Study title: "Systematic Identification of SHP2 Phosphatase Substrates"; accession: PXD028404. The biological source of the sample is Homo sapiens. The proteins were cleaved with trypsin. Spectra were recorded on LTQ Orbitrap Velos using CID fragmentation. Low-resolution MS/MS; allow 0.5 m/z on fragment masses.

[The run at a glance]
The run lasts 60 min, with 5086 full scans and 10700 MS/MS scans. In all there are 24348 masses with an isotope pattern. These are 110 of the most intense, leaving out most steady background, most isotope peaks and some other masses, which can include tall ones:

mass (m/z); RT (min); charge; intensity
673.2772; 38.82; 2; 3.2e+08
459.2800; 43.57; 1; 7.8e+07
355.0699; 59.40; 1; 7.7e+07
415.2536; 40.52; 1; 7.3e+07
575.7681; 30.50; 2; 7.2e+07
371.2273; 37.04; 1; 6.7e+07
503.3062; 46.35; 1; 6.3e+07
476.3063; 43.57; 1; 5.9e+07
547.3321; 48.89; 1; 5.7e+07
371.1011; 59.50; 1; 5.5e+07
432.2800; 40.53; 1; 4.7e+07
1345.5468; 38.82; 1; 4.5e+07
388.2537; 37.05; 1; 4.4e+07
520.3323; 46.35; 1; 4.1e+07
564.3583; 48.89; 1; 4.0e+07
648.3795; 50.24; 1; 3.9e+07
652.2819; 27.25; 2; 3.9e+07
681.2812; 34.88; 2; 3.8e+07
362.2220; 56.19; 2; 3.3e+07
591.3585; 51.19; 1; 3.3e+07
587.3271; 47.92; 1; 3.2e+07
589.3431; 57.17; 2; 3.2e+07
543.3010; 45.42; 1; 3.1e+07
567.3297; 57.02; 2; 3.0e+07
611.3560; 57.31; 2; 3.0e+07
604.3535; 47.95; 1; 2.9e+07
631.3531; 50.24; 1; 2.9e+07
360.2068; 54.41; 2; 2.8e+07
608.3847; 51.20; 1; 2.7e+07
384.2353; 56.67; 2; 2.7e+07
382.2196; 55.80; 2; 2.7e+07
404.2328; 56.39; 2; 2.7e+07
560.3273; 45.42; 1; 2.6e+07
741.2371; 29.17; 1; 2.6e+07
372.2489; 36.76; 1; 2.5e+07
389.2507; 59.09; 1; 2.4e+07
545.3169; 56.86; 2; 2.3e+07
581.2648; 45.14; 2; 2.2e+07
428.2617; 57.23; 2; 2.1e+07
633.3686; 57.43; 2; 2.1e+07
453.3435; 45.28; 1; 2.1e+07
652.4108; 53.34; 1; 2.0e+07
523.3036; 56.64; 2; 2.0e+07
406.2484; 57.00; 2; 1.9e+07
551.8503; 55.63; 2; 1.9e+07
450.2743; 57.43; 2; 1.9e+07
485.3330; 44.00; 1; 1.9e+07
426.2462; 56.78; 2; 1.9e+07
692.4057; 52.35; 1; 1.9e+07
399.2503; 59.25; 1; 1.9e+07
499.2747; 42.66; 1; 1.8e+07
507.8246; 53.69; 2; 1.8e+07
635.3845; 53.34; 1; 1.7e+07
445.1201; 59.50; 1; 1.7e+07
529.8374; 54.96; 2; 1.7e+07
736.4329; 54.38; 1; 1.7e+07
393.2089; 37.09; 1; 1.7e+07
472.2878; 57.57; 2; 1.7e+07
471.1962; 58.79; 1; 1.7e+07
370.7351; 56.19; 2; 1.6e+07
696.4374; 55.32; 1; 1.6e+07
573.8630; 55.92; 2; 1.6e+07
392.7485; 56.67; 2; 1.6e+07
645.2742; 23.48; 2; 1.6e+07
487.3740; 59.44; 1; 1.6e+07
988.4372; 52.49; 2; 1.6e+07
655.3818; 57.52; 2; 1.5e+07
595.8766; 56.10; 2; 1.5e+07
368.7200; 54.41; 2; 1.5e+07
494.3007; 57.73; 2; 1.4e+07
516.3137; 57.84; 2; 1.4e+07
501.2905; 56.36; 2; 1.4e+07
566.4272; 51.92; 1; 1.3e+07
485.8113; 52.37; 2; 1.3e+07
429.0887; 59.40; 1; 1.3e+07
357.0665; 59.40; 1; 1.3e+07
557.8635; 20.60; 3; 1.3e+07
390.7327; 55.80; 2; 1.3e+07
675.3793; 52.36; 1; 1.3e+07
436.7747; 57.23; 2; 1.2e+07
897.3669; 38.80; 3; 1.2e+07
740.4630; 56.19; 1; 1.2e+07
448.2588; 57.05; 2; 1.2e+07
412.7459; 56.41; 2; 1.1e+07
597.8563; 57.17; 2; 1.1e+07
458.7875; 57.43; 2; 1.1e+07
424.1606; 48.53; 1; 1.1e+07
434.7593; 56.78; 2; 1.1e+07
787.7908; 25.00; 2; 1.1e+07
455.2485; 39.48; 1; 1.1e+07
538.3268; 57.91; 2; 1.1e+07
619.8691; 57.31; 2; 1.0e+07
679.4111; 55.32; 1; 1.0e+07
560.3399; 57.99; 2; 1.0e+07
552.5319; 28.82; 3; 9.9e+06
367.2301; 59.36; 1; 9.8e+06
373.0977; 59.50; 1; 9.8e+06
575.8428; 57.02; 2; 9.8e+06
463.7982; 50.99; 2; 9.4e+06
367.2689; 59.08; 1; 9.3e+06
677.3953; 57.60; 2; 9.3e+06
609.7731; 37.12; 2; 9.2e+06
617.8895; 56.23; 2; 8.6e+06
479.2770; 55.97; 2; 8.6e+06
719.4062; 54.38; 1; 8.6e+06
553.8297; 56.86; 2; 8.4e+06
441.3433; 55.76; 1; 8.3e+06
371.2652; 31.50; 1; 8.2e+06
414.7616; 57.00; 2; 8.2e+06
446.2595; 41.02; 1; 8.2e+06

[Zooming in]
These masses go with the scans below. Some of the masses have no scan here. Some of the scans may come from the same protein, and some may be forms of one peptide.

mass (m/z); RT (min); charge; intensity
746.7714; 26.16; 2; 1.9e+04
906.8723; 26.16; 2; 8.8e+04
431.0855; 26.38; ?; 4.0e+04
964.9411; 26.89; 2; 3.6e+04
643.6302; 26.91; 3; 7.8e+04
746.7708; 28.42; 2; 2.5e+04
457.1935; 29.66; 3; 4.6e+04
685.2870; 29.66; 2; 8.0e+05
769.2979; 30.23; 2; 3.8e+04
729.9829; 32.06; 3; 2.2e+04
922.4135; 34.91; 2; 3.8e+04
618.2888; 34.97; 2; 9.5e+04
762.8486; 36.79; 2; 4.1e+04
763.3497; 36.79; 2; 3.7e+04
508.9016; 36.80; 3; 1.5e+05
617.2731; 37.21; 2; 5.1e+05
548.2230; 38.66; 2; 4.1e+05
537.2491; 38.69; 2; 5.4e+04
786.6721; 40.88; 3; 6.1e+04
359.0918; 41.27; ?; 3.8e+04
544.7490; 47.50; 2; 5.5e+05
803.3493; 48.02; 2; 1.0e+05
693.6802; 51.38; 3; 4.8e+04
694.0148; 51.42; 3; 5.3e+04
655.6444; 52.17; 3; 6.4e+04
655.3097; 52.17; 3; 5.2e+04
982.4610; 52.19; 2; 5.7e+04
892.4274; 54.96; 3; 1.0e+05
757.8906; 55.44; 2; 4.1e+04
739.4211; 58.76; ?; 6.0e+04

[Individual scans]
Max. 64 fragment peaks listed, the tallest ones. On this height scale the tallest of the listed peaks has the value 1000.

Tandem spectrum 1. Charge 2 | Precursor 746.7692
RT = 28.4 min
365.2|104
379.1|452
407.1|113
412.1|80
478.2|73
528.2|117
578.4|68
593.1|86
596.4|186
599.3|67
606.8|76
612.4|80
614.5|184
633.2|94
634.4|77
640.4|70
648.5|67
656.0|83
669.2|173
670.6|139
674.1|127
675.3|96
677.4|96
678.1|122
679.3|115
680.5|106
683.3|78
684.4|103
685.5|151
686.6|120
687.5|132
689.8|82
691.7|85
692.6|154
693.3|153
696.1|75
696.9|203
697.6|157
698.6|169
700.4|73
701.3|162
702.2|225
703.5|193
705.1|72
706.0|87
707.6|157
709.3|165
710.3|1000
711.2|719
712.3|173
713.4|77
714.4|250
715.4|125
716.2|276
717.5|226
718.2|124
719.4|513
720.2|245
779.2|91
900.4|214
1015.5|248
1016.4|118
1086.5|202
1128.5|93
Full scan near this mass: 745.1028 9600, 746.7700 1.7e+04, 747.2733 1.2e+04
Likeliest peptide: YY(+79.97)ADGEDAYAM(+15.99)K
Reliability: 70%
Could also be: Y(+79.97)YADGEDAYAM(+15.99)K (confidence 25%)
These differ only in where the modification sits.
Annotated peaks, assuming the first: y3 365.2 | y4 528.2 | y5 599.3 | y6 714.4 | y8 900.4 | y9 1015.5 | y10 1086.5 | b2 407.1 | b3 478.2 | b4 593.1 | b6 779.2 | b9 1128.5 | a2 379.1 | y6 13C 715.4 | y9 13C 1016.4

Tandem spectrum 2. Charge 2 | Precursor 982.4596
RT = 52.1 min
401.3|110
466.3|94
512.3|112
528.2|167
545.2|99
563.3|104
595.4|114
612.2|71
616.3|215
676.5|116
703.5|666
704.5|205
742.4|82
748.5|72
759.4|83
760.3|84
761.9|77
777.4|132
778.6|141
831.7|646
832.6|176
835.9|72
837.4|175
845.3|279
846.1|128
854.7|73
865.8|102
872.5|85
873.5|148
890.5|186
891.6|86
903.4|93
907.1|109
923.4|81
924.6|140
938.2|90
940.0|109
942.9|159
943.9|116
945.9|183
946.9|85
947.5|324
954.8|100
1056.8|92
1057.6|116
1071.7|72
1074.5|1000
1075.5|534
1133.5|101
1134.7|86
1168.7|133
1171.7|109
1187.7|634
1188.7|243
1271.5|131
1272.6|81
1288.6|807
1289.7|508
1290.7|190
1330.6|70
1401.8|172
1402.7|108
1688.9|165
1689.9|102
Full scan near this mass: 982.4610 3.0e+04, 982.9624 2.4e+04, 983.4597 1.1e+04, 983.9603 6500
Likeliest peptide: FQDGDLTLY(+79.97)QSNTILR
Reliability: 99%
Could also be: none close
Annotated peaks: y3 401.3 | y5 616.3 | y6 703.5 | y7 831.7 | y8 1074.5 | y9 1187.7 | y10 1288.6 | y11 1401.8 | y14 1688.9 | y14++ 845.3 | b5 563.3 | b6 676.5 | b7 777.4 | b8 890.5 | b9 1133.5 | y8-NH3 1057.6 | y14-H2O++ 835.9 | b5-H2O 545.2 | b7-H2O 759.4 | b7-NH3 760.3 | b8-H2O 872.5 | b8-NH3 873.5 | b11-H2O 1330.6 | y6 13C 704.5 | y7 13C 832.6 | b8 13C 891.6 | y8 13C 1075.5 | b9 13C 1134.7 | y9 13C 1188.7 | y10 13C 1289.7 | y11 13C 1402.7 | y14 13C 1689.9

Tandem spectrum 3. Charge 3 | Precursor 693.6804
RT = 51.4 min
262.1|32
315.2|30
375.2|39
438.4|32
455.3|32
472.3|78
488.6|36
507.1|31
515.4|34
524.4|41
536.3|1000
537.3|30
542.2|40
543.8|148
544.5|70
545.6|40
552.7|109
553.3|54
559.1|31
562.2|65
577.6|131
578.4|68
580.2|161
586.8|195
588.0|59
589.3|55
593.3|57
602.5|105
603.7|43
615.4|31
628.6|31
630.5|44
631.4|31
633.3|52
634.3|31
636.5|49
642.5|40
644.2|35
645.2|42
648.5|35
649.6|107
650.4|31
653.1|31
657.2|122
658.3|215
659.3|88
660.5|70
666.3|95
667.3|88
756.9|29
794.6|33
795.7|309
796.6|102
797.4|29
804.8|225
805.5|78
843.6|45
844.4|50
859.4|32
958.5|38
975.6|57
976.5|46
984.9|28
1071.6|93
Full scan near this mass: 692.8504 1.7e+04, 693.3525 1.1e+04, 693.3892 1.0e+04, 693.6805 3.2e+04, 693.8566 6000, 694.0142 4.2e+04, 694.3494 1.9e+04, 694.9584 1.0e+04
Likeliest peptide: ATGNQPPPLVGTY(+79.97)NTLLSR
Reliability: 60%
Could also be: ATGNQPPPLVGT(+79.97)YNTLLSR (confidence 35%)
These differ only in where the modification sits.
Annotated peaks, assuming the first: y2 262.1 | y3 375.2 | y5 589.3 | y9++ 552.7 | y10++ 602.5 | y14++ 804.8 | b5 472.3 | b7 666.3 | b10 975.6 | y9-H2O++ 543.8

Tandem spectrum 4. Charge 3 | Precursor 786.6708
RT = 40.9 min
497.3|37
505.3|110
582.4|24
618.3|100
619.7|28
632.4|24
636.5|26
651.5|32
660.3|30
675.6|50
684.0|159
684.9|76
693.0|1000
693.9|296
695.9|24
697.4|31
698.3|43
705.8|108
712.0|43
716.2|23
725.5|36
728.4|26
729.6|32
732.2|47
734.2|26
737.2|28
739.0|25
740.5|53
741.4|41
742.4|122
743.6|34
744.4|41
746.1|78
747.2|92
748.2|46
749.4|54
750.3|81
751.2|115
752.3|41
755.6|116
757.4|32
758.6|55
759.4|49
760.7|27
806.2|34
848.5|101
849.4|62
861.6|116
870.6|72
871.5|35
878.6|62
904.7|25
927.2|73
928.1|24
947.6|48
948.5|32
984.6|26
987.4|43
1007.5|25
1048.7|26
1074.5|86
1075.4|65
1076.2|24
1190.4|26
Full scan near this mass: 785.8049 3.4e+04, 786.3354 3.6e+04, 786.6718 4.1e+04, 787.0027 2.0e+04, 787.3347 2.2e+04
Likeliest peptide: VHSPSGALEEC[+58.0055]Y[+79.9663]VTEIDQDK
Reliability: 90%
Could also be: none close
Annotated peaks: y4 505.3 | y5 618.3 | y6 747.2 | y7 848.5 | y8 947.6 | y9 1190.4 | b8 749.4 | b9 878.6 | b10 1007.5 | b13++ 755.6 | y6 13C 748.2 | y7 13C 849.4 | y8 13C 948.5

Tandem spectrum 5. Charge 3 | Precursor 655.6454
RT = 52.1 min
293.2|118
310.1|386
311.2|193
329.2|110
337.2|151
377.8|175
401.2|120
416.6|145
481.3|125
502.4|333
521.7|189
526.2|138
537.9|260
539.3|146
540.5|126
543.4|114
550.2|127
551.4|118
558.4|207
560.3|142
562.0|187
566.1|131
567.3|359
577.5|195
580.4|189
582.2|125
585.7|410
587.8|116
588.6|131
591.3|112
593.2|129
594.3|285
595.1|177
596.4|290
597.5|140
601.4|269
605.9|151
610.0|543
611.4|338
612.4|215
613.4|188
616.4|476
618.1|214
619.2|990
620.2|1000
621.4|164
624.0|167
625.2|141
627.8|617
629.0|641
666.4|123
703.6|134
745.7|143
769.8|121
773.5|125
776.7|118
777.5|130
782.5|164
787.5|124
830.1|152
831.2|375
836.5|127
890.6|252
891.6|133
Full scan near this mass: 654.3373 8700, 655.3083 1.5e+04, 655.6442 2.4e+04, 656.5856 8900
Likeliest peptide: FQDGDLTLY(+79.97)QSNTILR picked at isotope +1
Reliability: 99%
Could also be: none close
Annotated peaks: y3 401.2 | y4 502.4 | y5 616.4 | y6 703.6 | y8++ 537.9 | y9++ 594.3 | y13++ 787.5 | b7 777.5 | b8 890.6 | b9++ 567.3 | b13++ 782.5 | b8 13C 891.6

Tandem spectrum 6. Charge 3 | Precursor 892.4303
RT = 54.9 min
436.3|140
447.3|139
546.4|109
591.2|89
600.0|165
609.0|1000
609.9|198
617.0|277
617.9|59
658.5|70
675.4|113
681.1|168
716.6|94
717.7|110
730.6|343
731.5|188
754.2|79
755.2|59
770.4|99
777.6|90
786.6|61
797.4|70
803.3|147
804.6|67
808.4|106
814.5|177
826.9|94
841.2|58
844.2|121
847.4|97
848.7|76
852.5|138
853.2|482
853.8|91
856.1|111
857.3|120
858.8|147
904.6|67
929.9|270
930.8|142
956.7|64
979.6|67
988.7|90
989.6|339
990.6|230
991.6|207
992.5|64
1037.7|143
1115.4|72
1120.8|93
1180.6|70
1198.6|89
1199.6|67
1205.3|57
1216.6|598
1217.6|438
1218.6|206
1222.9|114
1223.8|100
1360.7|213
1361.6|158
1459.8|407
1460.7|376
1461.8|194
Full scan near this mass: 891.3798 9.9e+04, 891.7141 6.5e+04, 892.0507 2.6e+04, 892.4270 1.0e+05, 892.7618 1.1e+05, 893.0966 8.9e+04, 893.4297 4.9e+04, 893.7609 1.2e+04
Likeliest peptide: PGLPAPDELVY(+79.97)QVPQSTQEVSGAGR
Reliability: 90%
Could also be: none close
Annotated peaks: y5 447.3 | y6 546.4 | y7 675.4 | y9 904.6 | y12 1216.6 | y12++ 609.0 | y13++ 658.5 | y15++ 844.2 | y20++ 1120.8 | b5 436.3 | b10 989.6 | b11++ 617.0 | b12 1360.7 | b12++ 681.1 | b13 1459.8 | b13++ 730.6 | b23++ 1222.9 | y12-H2O 1198.6 | b10 13C 990.6 | y12-H2O 13C 1199.6 | y12 13C 1217.6 | b12 13C 1361.6 | b13 13C 1460.7

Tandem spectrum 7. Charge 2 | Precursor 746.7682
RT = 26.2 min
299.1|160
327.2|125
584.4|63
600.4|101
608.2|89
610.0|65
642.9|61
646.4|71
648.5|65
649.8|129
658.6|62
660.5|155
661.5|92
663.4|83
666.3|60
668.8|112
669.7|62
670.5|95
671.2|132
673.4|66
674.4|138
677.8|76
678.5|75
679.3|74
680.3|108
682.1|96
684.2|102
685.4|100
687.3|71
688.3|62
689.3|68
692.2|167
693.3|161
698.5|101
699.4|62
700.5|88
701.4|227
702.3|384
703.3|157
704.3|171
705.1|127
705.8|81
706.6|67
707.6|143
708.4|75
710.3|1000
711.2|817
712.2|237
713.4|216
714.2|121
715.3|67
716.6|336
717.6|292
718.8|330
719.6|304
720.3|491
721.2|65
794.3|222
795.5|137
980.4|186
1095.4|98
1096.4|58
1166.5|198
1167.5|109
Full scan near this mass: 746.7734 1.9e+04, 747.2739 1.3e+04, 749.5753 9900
Likeliest peptide: YYADGEDAY(+79.97)AM(+15.99)K
Reliability: 90%
Could also be: none close
Annotated peaks: y4 608.2 | y6 794.3 | y8 980.4 | y9 1095.4 | y10 1166.5 | b2 327.2 | a2 299.1 | y6 13C 795.5 | y9 13C 1096.4 | y10 13C 1167.5

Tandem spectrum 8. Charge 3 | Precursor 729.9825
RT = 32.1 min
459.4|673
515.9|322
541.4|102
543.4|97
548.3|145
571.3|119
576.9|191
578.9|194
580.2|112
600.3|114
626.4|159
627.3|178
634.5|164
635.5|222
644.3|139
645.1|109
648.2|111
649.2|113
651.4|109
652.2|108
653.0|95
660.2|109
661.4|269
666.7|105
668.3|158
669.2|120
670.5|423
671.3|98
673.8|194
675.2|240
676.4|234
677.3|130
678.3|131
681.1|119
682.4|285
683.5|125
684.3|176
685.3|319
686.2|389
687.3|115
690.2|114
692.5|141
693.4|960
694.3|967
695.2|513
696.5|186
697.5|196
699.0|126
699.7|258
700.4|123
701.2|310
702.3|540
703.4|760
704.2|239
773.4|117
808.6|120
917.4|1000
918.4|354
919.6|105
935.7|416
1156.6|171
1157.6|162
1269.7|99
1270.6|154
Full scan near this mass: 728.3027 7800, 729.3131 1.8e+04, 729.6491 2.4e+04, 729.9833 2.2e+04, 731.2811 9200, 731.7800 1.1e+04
Likeliest peptide: STQPQQNNEELPTY(+79.97)EEAK picked at isotope +2
Reliability: 85%
Could also be: none close
Annotated peaks: y7 917.4 | y7++ 459.4 | y8++ 515.9 | y9++ 580.2 | y11++ 702.3 | y15++ 935.7 | b6 670.5 | b10 1156.6 | b10++ 578.9 | b11 1269.7 | b11++ 635.5 | b11-H2O++ 626.4 | y7 13C 918.4

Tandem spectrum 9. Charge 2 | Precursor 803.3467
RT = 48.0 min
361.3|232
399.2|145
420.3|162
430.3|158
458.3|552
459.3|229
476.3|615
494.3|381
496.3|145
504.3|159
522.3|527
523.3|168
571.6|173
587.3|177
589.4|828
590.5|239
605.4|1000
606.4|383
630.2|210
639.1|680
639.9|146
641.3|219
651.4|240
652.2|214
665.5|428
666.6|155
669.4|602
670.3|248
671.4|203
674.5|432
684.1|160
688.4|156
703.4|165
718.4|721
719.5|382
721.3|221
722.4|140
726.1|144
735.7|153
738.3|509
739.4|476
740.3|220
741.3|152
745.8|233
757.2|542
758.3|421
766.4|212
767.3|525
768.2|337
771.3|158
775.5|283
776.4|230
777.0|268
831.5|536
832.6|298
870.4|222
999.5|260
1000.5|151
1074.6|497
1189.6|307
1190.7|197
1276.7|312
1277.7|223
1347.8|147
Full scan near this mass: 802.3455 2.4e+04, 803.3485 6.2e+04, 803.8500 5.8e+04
Likeliest peptide: EEASDY(+79.97)LELDTIK
Reliability: 98%
Could also be: none close
Annotated peaks: y3 361.3 | y4 476.3 | y5 589.4 | y6 718.4 | y7 831.5 | y8 1074.6 | y9 1189.6 | y10 1276.7 | y10++ 639.1 | y11 1347.8 | y11++ 674.5 | b4-H2O 399.2 | b7-H2O 870.4 | b8-H2O 999.5 | a5 504.3 | y5 13C 590.5 | y6 13C 719.5 | y7 13C 832.6 | b8-H2O 13C 1000.5 | y9 13C 1190.7 | y10 13C 1277.7

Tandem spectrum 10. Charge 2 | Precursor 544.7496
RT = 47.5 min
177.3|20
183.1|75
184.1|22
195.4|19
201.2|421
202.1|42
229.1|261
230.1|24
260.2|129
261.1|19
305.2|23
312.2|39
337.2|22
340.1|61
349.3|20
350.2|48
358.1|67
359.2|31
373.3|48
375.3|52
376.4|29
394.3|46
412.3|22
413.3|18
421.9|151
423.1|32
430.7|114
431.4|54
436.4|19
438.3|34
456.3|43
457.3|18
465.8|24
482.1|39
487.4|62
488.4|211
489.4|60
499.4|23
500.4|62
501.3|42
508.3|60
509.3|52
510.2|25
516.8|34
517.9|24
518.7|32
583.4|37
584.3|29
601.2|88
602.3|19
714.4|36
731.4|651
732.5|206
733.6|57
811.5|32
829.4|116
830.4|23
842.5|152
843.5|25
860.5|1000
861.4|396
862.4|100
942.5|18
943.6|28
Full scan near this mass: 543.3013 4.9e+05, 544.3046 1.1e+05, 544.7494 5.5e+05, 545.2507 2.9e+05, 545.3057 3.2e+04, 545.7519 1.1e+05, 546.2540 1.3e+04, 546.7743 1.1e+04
Likeliest peptide: DLEY(+79.97)LDLK
Reliability: 99%
Could also be: none close
Annotated peaks: y2 260.2 | y3 375.3 | y4 488.4 | y5 731.4 | y6 860.5 | y6++ 430.7 | b2 229.1 | b3 358.1 | b4 601.2 | b6 829.4 | b7 942.5 | y6-H2O 842.5 | y6-H2O++ 421.9 | b3-H2O 340.1 | a2 201.2 | y4 13C 489.4 | b4 13C 602.3 | y5 13C 732.5 | b6 13C 830.4 | y6 13C 861.4

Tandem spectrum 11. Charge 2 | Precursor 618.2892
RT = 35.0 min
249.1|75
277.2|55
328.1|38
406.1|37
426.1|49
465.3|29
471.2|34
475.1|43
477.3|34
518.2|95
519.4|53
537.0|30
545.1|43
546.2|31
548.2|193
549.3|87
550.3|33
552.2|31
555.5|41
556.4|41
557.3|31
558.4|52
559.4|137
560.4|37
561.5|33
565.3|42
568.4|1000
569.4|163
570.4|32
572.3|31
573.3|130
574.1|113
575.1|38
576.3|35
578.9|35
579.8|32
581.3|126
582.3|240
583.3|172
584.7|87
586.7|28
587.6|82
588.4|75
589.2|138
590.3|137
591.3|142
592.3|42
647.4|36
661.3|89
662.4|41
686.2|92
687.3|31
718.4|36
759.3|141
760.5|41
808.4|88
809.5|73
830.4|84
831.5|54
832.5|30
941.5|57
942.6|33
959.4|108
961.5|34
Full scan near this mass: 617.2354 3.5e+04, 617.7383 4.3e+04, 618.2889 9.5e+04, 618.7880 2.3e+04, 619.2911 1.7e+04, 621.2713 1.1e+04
Likeliest peptide: LYEAGLAY(+79.97)QK
Reliability: 99%
Could also be: none close
Annotated peaks: y3 518.2 | y4 589.2 | y6 759.3 | y7 830.4 | y8 959.4 | b2 277.2 | b3 406.1 | b4 477.3 | b6 647.4 | b7 718.4 | b8 961.5 | y4-NH3 572.3 | y8-H2O 941.5 | a2 249.1 | y6 13C 760.5 | y7 13C 831.5 | y8-H2O 13C 942.6

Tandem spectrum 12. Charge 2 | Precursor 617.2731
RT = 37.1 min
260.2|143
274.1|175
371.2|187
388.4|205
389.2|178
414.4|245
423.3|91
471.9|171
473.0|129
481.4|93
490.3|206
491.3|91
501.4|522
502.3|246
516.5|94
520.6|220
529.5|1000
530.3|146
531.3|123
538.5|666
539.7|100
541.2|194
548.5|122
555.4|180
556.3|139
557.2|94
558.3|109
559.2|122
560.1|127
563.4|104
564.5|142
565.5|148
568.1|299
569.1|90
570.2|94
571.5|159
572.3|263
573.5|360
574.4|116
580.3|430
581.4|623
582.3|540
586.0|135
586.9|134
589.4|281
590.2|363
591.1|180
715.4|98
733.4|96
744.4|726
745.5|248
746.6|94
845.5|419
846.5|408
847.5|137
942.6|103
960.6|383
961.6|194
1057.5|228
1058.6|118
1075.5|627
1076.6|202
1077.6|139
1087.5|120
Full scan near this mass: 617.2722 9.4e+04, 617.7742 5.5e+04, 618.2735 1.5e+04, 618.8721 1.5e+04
Likeliest peptide: SADDTY(+79.97)LQLK
Reliability: 99%
Could also be: none close
Annotated peaks: y2 260.2 | y3 388.4 | y4 501.4 | y5 744.4 | y6 845.5 | y6++ 423.3 | y7 960.6 | y8 1075.5 | y8++ 538.5 | b3 274.1 | b4 389.2 | b5 490.3 | b6 733.4 | b9 1087.5 | y8-H2O 1057.5 | b4-H2O 371.2 | b5 13C 491.3 | y5 13C 745.5 | y7 13C 961.6 | y8-H2O 13C 1058.6 | y8 13C 1076.6

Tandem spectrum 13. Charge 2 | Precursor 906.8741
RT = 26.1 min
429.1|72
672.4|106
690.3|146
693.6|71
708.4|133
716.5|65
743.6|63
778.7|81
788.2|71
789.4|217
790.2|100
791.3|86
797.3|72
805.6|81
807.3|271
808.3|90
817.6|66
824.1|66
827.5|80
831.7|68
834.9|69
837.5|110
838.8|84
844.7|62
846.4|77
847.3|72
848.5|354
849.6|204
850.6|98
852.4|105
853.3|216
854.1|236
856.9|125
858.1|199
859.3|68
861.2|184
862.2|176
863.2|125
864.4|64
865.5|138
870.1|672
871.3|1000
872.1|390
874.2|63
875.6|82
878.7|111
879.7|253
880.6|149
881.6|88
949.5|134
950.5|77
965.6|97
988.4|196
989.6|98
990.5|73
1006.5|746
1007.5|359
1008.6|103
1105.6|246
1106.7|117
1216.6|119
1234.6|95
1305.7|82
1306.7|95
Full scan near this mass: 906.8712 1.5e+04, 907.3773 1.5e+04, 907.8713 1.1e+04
Likeliest peptide: DSM(+15.99)SAAEVGTGQY(+79.97)ATTK
Reliability: 55%
Could also be: DSM(+15.99)SAAEVGTGQYAT(+79.97)TK (confidence 25%); DSM(+15.99)SAAEVGTGQYATT(+79.97)K (confidence 15%)
These differ only in where the modification sits.
Annotated peaks, assuming the first: y7 848.5 | y8 949.5 | y9 1006.5 | y10 1105.6 | y11 1234.6 | y12 1305.7 | b7 708.4 | b8 807.3 | b9 864.4 | b10 965.6 | y9-H2O 988.4 | y11-H2O 1216.6 | b7-H2O 690.3 | b8-H2O 789.4 | b9-H2O 846.4 | b8-H2O 13C 790.2 | b8 13C 808.3 | y8 13C 950.5 | y9-H2O 13C 989.6 | y9 13C 1007.5 | y10 13C 1106.7

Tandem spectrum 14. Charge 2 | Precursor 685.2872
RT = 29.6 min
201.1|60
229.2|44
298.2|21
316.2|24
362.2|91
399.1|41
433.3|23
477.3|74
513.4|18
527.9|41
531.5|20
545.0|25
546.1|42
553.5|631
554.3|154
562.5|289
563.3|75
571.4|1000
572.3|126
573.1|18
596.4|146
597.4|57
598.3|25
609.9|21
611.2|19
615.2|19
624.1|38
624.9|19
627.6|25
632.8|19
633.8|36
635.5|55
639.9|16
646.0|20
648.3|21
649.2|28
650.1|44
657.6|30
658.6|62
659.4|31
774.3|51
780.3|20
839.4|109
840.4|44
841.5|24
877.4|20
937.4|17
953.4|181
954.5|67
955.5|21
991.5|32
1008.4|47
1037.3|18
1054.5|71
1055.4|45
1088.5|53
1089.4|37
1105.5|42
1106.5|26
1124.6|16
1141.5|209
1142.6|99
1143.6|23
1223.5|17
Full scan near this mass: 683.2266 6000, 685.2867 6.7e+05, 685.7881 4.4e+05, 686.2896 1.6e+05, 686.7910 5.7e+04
Likeliest peptide: DISTNY(+79.97)YASQK
Reliability: 98%
Could also be: none close
Annotated peaks: y3 362.2 | y4 433.3 | y5 596.4 | y6 839.4 | y7 953.4 | y7++ 477.3 | y8 1054.5 | y8++ 527.9 | y9 1141.5 | y9++ 571.4 | b2 229.2 | b3 316.2 | b6 774.3 | b7 937.4 | b8 1008.4 | b10 1223.5 | y9-H2O++ 562.5 | b3-H2O 298.2 | b4-H2O 399.1 | b5-H2O 513.4 | b8-NH3 991.5 | a2 201.1 | y5 13C 597.4 | y6 13C 840.4 | y7 13C 954.5 | y8 13C 1055.4 | y9 13C 1142.6

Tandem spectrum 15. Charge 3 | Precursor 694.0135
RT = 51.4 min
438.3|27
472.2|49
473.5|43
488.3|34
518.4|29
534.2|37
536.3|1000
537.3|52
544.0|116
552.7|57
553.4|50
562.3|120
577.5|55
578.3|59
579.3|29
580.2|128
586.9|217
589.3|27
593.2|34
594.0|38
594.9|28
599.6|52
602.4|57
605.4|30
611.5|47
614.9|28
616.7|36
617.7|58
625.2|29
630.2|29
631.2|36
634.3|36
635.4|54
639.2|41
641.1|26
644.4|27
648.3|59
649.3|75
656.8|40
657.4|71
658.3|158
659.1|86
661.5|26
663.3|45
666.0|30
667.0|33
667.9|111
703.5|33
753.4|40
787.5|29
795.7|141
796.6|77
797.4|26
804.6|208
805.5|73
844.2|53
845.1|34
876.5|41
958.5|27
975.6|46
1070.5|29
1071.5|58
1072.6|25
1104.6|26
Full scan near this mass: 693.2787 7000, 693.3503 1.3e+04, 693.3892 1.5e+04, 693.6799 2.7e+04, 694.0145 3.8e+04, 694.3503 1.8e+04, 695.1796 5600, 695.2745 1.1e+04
Likeliest peptide: ATGNQPPPLVGTY(+79.97)NTLLSR picked at isotope +1
Reliability: 65%
Could also be: ATGNQPPPLVGT(+79.97)YNTLLSR picked at isotope +1 (confidence 25%)
These differ only in where the modification sits.
Annotated peaks, assuming the first: y5 589.3 | y6 703.5 | y9 1104.6 | y14++ 804.6 | b5 472.2 | b9 876.5 | b10 975.6 | y9-H2O++ 544.0

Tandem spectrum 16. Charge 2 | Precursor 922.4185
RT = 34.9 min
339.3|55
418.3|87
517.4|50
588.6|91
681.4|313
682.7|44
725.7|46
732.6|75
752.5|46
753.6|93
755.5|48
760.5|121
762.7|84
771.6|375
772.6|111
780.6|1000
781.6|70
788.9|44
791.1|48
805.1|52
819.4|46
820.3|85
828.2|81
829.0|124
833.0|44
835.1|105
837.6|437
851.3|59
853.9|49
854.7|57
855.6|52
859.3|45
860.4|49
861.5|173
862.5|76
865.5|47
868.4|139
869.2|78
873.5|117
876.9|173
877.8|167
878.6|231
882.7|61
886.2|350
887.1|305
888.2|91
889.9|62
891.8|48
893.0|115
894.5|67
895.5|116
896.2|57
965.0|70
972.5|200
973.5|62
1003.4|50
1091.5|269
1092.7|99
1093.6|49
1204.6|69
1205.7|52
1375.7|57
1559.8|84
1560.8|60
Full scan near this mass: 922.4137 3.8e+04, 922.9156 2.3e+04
Likeliest peptide: VANPSGNLTETY(+79.97)VQDR
Reliability: 95%
Could also be: none close
Annotated peaks: y3 418.3 | y4 517.4 | y5 760.5 | y6 861.5 | y8 1091.5 | y9 1204.6 | y11 1375.7 | y13 1559.8 | y13++ 780.6 | y14++ 837.6 | b8 753.6 | y7-H2O 972.5 | y13-H2O++ 771.6 | y6 13C 862.5 | y8 13C 1092.7 | y9 13C 1205.7 | y13 13C 1560.8

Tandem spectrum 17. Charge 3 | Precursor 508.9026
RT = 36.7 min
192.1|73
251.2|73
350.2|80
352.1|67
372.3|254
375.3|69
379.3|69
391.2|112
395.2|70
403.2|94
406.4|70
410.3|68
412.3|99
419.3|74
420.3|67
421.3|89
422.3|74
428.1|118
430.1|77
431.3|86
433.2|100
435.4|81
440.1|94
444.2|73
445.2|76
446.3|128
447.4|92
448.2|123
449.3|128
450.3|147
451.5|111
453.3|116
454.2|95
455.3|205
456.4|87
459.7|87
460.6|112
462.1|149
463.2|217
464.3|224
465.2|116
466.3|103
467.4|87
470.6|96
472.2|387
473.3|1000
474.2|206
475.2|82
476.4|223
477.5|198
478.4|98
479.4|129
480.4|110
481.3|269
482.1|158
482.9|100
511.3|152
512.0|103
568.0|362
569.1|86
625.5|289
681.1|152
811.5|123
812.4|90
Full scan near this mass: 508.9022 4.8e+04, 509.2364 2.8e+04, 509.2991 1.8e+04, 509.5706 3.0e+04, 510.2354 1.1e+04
Likeliest peptide: M(+15.99)QDIPIY(+79.97)ANVHK
Reliability: 99%
Could also be: none close
Annotated peaks: y3++ 192.1 | y6 811.5 | y6++ 406.4 | y8++ 511.3 | y9++ 568.0 | y10++ 625.5 | b3 391.2

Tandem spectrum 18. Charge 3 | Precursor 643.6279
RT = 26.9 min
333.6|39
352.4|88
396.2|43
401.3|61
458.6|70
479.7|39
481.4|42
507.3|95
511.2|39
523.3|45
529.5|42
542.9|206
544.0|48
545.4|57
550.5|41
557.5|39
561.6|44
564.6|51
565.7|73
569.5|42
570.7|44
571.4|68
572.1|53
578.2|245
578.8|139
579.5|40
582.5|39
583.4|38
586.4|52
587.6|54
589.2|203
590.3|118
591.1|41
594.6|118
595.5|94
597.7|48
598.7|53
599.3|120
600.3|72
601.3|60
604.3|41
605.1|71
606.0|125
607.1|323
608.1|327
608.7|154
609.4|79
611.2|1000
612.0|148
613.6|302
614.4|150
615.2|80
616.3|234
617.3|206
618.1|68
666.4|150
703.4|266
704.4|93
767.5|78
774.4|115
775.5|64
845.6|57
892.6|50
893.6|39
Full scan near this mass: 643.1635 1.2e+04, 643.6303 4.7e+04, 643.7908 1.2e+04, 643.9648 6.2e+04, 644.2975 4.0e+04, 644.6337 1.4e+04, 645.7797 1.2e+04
Likeliest peptide: APVQPQQS(+79.97)PAAAPGGTDEK
Reliability: 90%
Could also be: none close
Annotated peaks: y7 703.4 | y7++ 352.4 | y8 774.4 | y15++ 767.5 | b4 396.2 | b10++ 542.9 | b11++ 578.2 | y6-NH3 589.2 | y11++ or b9++ 507.3 | y13-H3PO4++ or y6 606.0 | b13-H3PO4++ or b12++ 613.6 | p-H3PO4+++ 611.2 | y7 13C 704.4 | y8 13C 775.5

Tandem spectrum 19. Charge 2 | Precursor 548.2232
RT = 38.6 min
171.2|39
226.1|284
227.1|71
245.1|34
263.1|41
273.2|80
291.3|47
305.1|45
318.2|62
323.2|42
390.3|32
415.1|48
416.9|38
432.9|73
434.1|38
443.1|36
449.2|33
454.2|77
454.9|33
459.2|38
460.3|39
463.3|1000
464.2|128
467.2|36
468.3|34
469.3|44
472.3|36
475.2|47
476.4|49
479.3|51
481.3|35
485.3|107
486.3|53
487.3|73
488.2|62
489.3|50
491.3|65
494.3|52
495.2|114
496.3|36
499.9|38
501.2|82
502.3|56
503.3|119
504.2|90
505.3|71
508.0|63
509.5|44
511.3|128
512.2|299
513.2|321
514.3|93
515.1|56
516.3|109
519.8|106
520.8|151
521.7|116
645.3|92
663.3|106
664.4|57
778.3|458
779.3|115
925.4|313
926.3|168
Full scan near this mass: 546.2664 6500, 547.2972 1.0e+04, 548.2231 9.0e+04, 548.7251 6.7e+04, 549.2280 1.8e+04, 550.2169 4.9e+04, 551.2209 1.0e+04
Likeliest peptide: GLFDEY(+79.97)GSK
Reliability: 98%
Could also be: none close
Annotated peaks: y3 291.3 | y5 663.3 | y6 778.3 | y7 925.4 | y7++ 463.3 | y8++ 519.8 | b2 171.2 | b3 318.2 | y3-H2O 273.2 | y4-H2O 516.3 | y5-H2O 645.3 | y5 13C 664.4 | y6 13C 779.3 | y7 13C 926.3

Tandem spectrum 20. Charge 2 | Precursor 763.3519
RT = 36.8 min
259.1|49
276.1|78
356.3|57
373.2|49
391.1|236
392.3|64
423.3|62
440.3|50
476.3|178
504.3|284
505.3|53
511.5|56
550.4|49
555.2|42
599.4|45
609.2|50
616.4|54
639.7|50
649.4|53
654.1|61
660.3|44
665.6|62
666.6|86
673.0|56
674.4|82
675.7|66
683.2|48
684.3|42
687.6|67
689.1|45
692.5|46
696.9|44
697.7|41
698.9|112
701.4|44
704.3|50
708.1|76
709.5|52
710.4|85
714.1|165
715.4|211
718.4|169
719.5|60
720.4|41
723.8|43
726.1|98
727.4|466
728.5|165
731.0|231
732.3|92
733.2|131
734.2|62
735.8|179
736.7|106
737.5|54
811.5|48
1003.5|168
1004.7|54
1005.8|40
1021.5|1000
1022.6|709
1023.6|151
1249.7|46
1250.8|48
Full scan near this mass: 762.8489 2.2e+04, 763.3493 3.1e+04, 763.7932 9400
Likeliest peptide: M(+15.99)QDIPIY(+79.97)ANVHK picked at isotope +1
Reliability: 60%
Could also be: none close
Annotated peaks: y6 811.5 | y8 1021.5 | y10 1249.7 | b2 276.1 | b3 391.1 | b4 504.3 | b6 714.1 | y5-H2O 550.4 | y8-H2O 1003.5 | b2-NH3 259.1 | b3-H2O 373.2 | a4 476.3 | b3 13C 392.3 | b4 13C 505.3 | y8-H2O 13C 1004.7 | y8 13C 1022.6

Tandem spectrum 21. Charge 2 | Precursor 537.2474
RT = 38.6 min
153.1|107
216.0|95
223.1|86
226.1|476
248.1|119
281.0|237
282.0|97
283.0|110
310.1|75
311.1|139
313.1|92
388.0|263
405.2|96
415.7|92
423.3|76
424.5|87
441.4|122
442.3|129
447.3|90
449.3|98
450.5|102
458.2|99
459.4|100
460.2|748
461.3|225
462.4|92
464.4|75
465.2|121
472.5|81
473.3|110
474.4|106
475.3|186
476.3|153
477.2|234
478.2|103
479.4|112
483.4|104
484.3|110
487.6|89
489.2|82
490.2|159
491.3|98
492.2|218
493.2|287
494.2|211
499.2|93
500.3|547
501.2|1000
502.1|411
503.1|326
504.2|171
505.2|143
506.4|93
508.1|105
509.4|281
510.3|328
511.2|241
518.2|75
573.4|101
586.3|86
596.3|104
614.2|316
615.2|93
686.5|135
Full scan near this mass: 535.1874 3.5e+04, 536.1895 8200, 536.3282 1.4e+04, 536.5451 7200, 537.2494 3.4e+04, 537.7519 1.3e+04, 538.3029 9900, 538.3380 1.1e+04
Likeliest peptide: SGY(+79.97)LLPDTK
Reliability: 99%
Could also be: none close
Annotated peaks: y2 248.1 | y4 460.2 | y5 573.4 | y6 686.5 | b3 388.0 | b4 501.2 | b5 614.2 | y4 13C 461.3 | b4 13C 502.1 | b5 13C 615.2

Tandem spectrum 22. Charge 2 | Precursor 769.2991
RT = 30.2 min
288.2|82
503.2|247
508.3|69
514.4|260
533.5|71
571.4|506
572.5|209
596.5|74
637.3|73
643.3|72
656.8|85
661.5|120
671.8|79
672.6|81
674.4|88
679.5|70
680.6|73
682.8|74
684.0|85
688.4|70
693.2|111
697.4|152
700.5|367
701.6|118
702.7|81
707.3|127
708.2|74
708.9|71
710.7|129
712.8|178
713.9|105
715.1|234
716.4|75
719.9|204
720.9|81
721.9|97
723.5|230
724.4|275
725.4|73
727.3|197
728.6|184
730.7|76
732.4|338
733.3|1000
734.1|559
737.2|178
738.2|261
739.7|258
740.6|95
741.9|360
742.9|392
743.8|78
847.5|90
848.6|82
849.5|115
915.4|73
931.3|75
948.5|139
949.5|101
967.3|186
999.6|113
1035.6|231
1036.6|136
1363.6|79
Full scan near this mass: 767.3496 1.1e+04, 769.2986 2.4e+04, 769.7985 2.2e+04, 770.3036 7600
Likeliest peptide: SGDY(+79.97)STM(+15.99)EGPELR
Reliability: 98%
Could also be: none close
Annotated peaks: y2 288.2 | y4 514.4 | y5 571.4 | y6 700.5 | y7 847.5 | y8 948.5 | y9 1035.6 | y11++ 697.4 | b4 503.2 | b8 967.3 | b12 1363.6 | y11-H2O++ 688.4 | y5 13C 572.5 | y6 13C 701.6 | y8 13C 949.5 | y9 13C 1036.6

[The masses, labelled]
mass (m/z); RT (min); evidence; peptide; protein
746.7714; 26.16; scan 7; YYADGEDAY(+79.97)AM(+15.99)K; NAA10 (or a close relative)
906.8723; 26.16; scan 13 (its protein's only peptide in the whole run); DSM(+15.99)SAAEVGTGQY(+79.97)ATTK (site uncertain); EPB41L3 (or a close relative) (rests on one peptide)
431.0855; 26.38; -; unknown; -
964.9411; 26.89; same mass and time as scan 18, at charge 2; APVQPQQS(+79.97)PAAAPGGTDEK; PSMD2
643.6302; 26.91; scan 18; APVQPQQS(+79.97)PAAAPGGTDEK; PSMD2
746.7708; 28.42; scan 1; YY(+79.97)ADGEDAYAM(+15.99)K (site uncertain); NAA10 (or a close relative)
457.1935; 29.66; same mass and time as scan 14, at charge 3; DISTNY(+79.97)YASQK; HSP90B1
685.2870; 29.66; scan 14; DISTNY(+79.97)YASQK; HSP90B1
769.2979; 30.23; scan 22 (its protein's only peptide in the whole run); SGDY(+79.97)STM(+15.99)EGPELR; ARHGAP39 (rests on one peptide)
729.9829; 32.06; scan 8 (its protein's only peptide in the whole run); STQPQQNNEELPTY(+79.97)EEAK picked at isotope +2; AMOTL1 (rests on one peptide)
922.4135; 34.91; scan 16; VANPSGNLTETY(+79.97)VQDR; FLNA
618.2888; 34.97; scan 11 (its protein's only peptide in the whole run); LYEAGLAY(+79.97)QK; LARS2 (rests on one peptide)
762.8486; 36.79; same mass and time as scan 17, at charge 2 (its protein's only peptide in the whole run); M(+15.99)QDIPIY(+79.97)ANVHK; ARAP2 (rests on one peptide)
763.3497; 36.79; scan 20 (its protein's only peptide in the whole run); M(+15.99)QDIPIY(+79.97)ANVHK picked at isotope +1 (uncertain); ARAP2, if the peptide is right (rests on one peptide)
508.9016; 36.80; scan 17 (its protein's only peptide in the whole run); M(+15.99)QDIPIY(+79.97)ANVHK; ARAP2 (rests on one peptide)
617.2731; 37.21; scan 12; SADDTY(+79.97)LQLK; PLEKHA7
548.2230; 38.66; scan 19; GLFDEY(+79.97)GSK; HSP90B1 (or a close relative)
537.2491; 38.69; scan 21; SGY(+79.97)LLPDTK; HSP90B1
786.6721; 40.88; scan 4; VHSPSGALEEC[+58.0055]Y[+79.9663]VTEIDQDK; FLNA
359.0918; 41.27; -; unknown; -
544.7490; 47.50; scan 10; DLEY(+79.97)LDLK; PLEKHA7
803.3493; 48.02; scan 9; EEASDY(+79.97)LELDTIK; HSP90B1
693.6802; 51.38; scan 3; ATGNQPPPLVGTY(+79.97)NTLLSR (site uncertain); DCBLD2
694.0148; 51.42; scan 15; ATGNQPPPLVGTY(+79.97)NTLLSR picked at isotope +1 (site uncertain); DCBLD2
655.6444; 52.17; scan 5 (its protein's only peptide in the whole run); FQDGDLTLY(+79.97)QSNTILR picked at isotope +1; GSTP1 (rests on one peptide)
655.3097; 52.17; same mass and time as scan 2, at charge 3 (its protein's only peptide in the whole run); FQDGDLTLY(+79.97)QSNTILR; GSTP1 (rests on one peptide)
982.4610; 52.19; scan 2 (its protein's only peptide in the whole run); FQDGDLTLY(+79.97)QSNTILR; GSTP1 (rests on one peptide)
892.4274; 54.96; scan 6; PGLPAPDELVY(+79.97)QVPQSTQEVSGAGR; DCBLD2
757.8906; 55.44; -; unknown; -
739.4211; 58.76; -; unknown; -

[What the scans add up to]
- Scans 3, 6 and 15: 2 peptides of Discoidin, CUB and LCCL domain-containing protein 2 (DCBLD2, Q96PD2). These scans cover residues 703-721 and 740-764 of its 775 residues.
- Scans 4 and 16: 2 peptides of Filamin-A (FLNA, P21333). These scans cover residues 1297-1312 and 2368-2387 of its 2647 residues.
- Scans 9, 14, 19 and 21: 4 peptides of Endoplasmin (HSP90B1, P14625). These scans cover residues 253-265, 396-404, 672-682 and 725-733 of its 803 residues. 1 of the peptides could also come from a close relative.
- Scans 10 and 12: 2 peptides of Pleckstrin homology domain-containing family A member 7 (PLEKHA7, Q6IQ23). These scans cover residues 651-660 and 662-669 of its 1121 residues.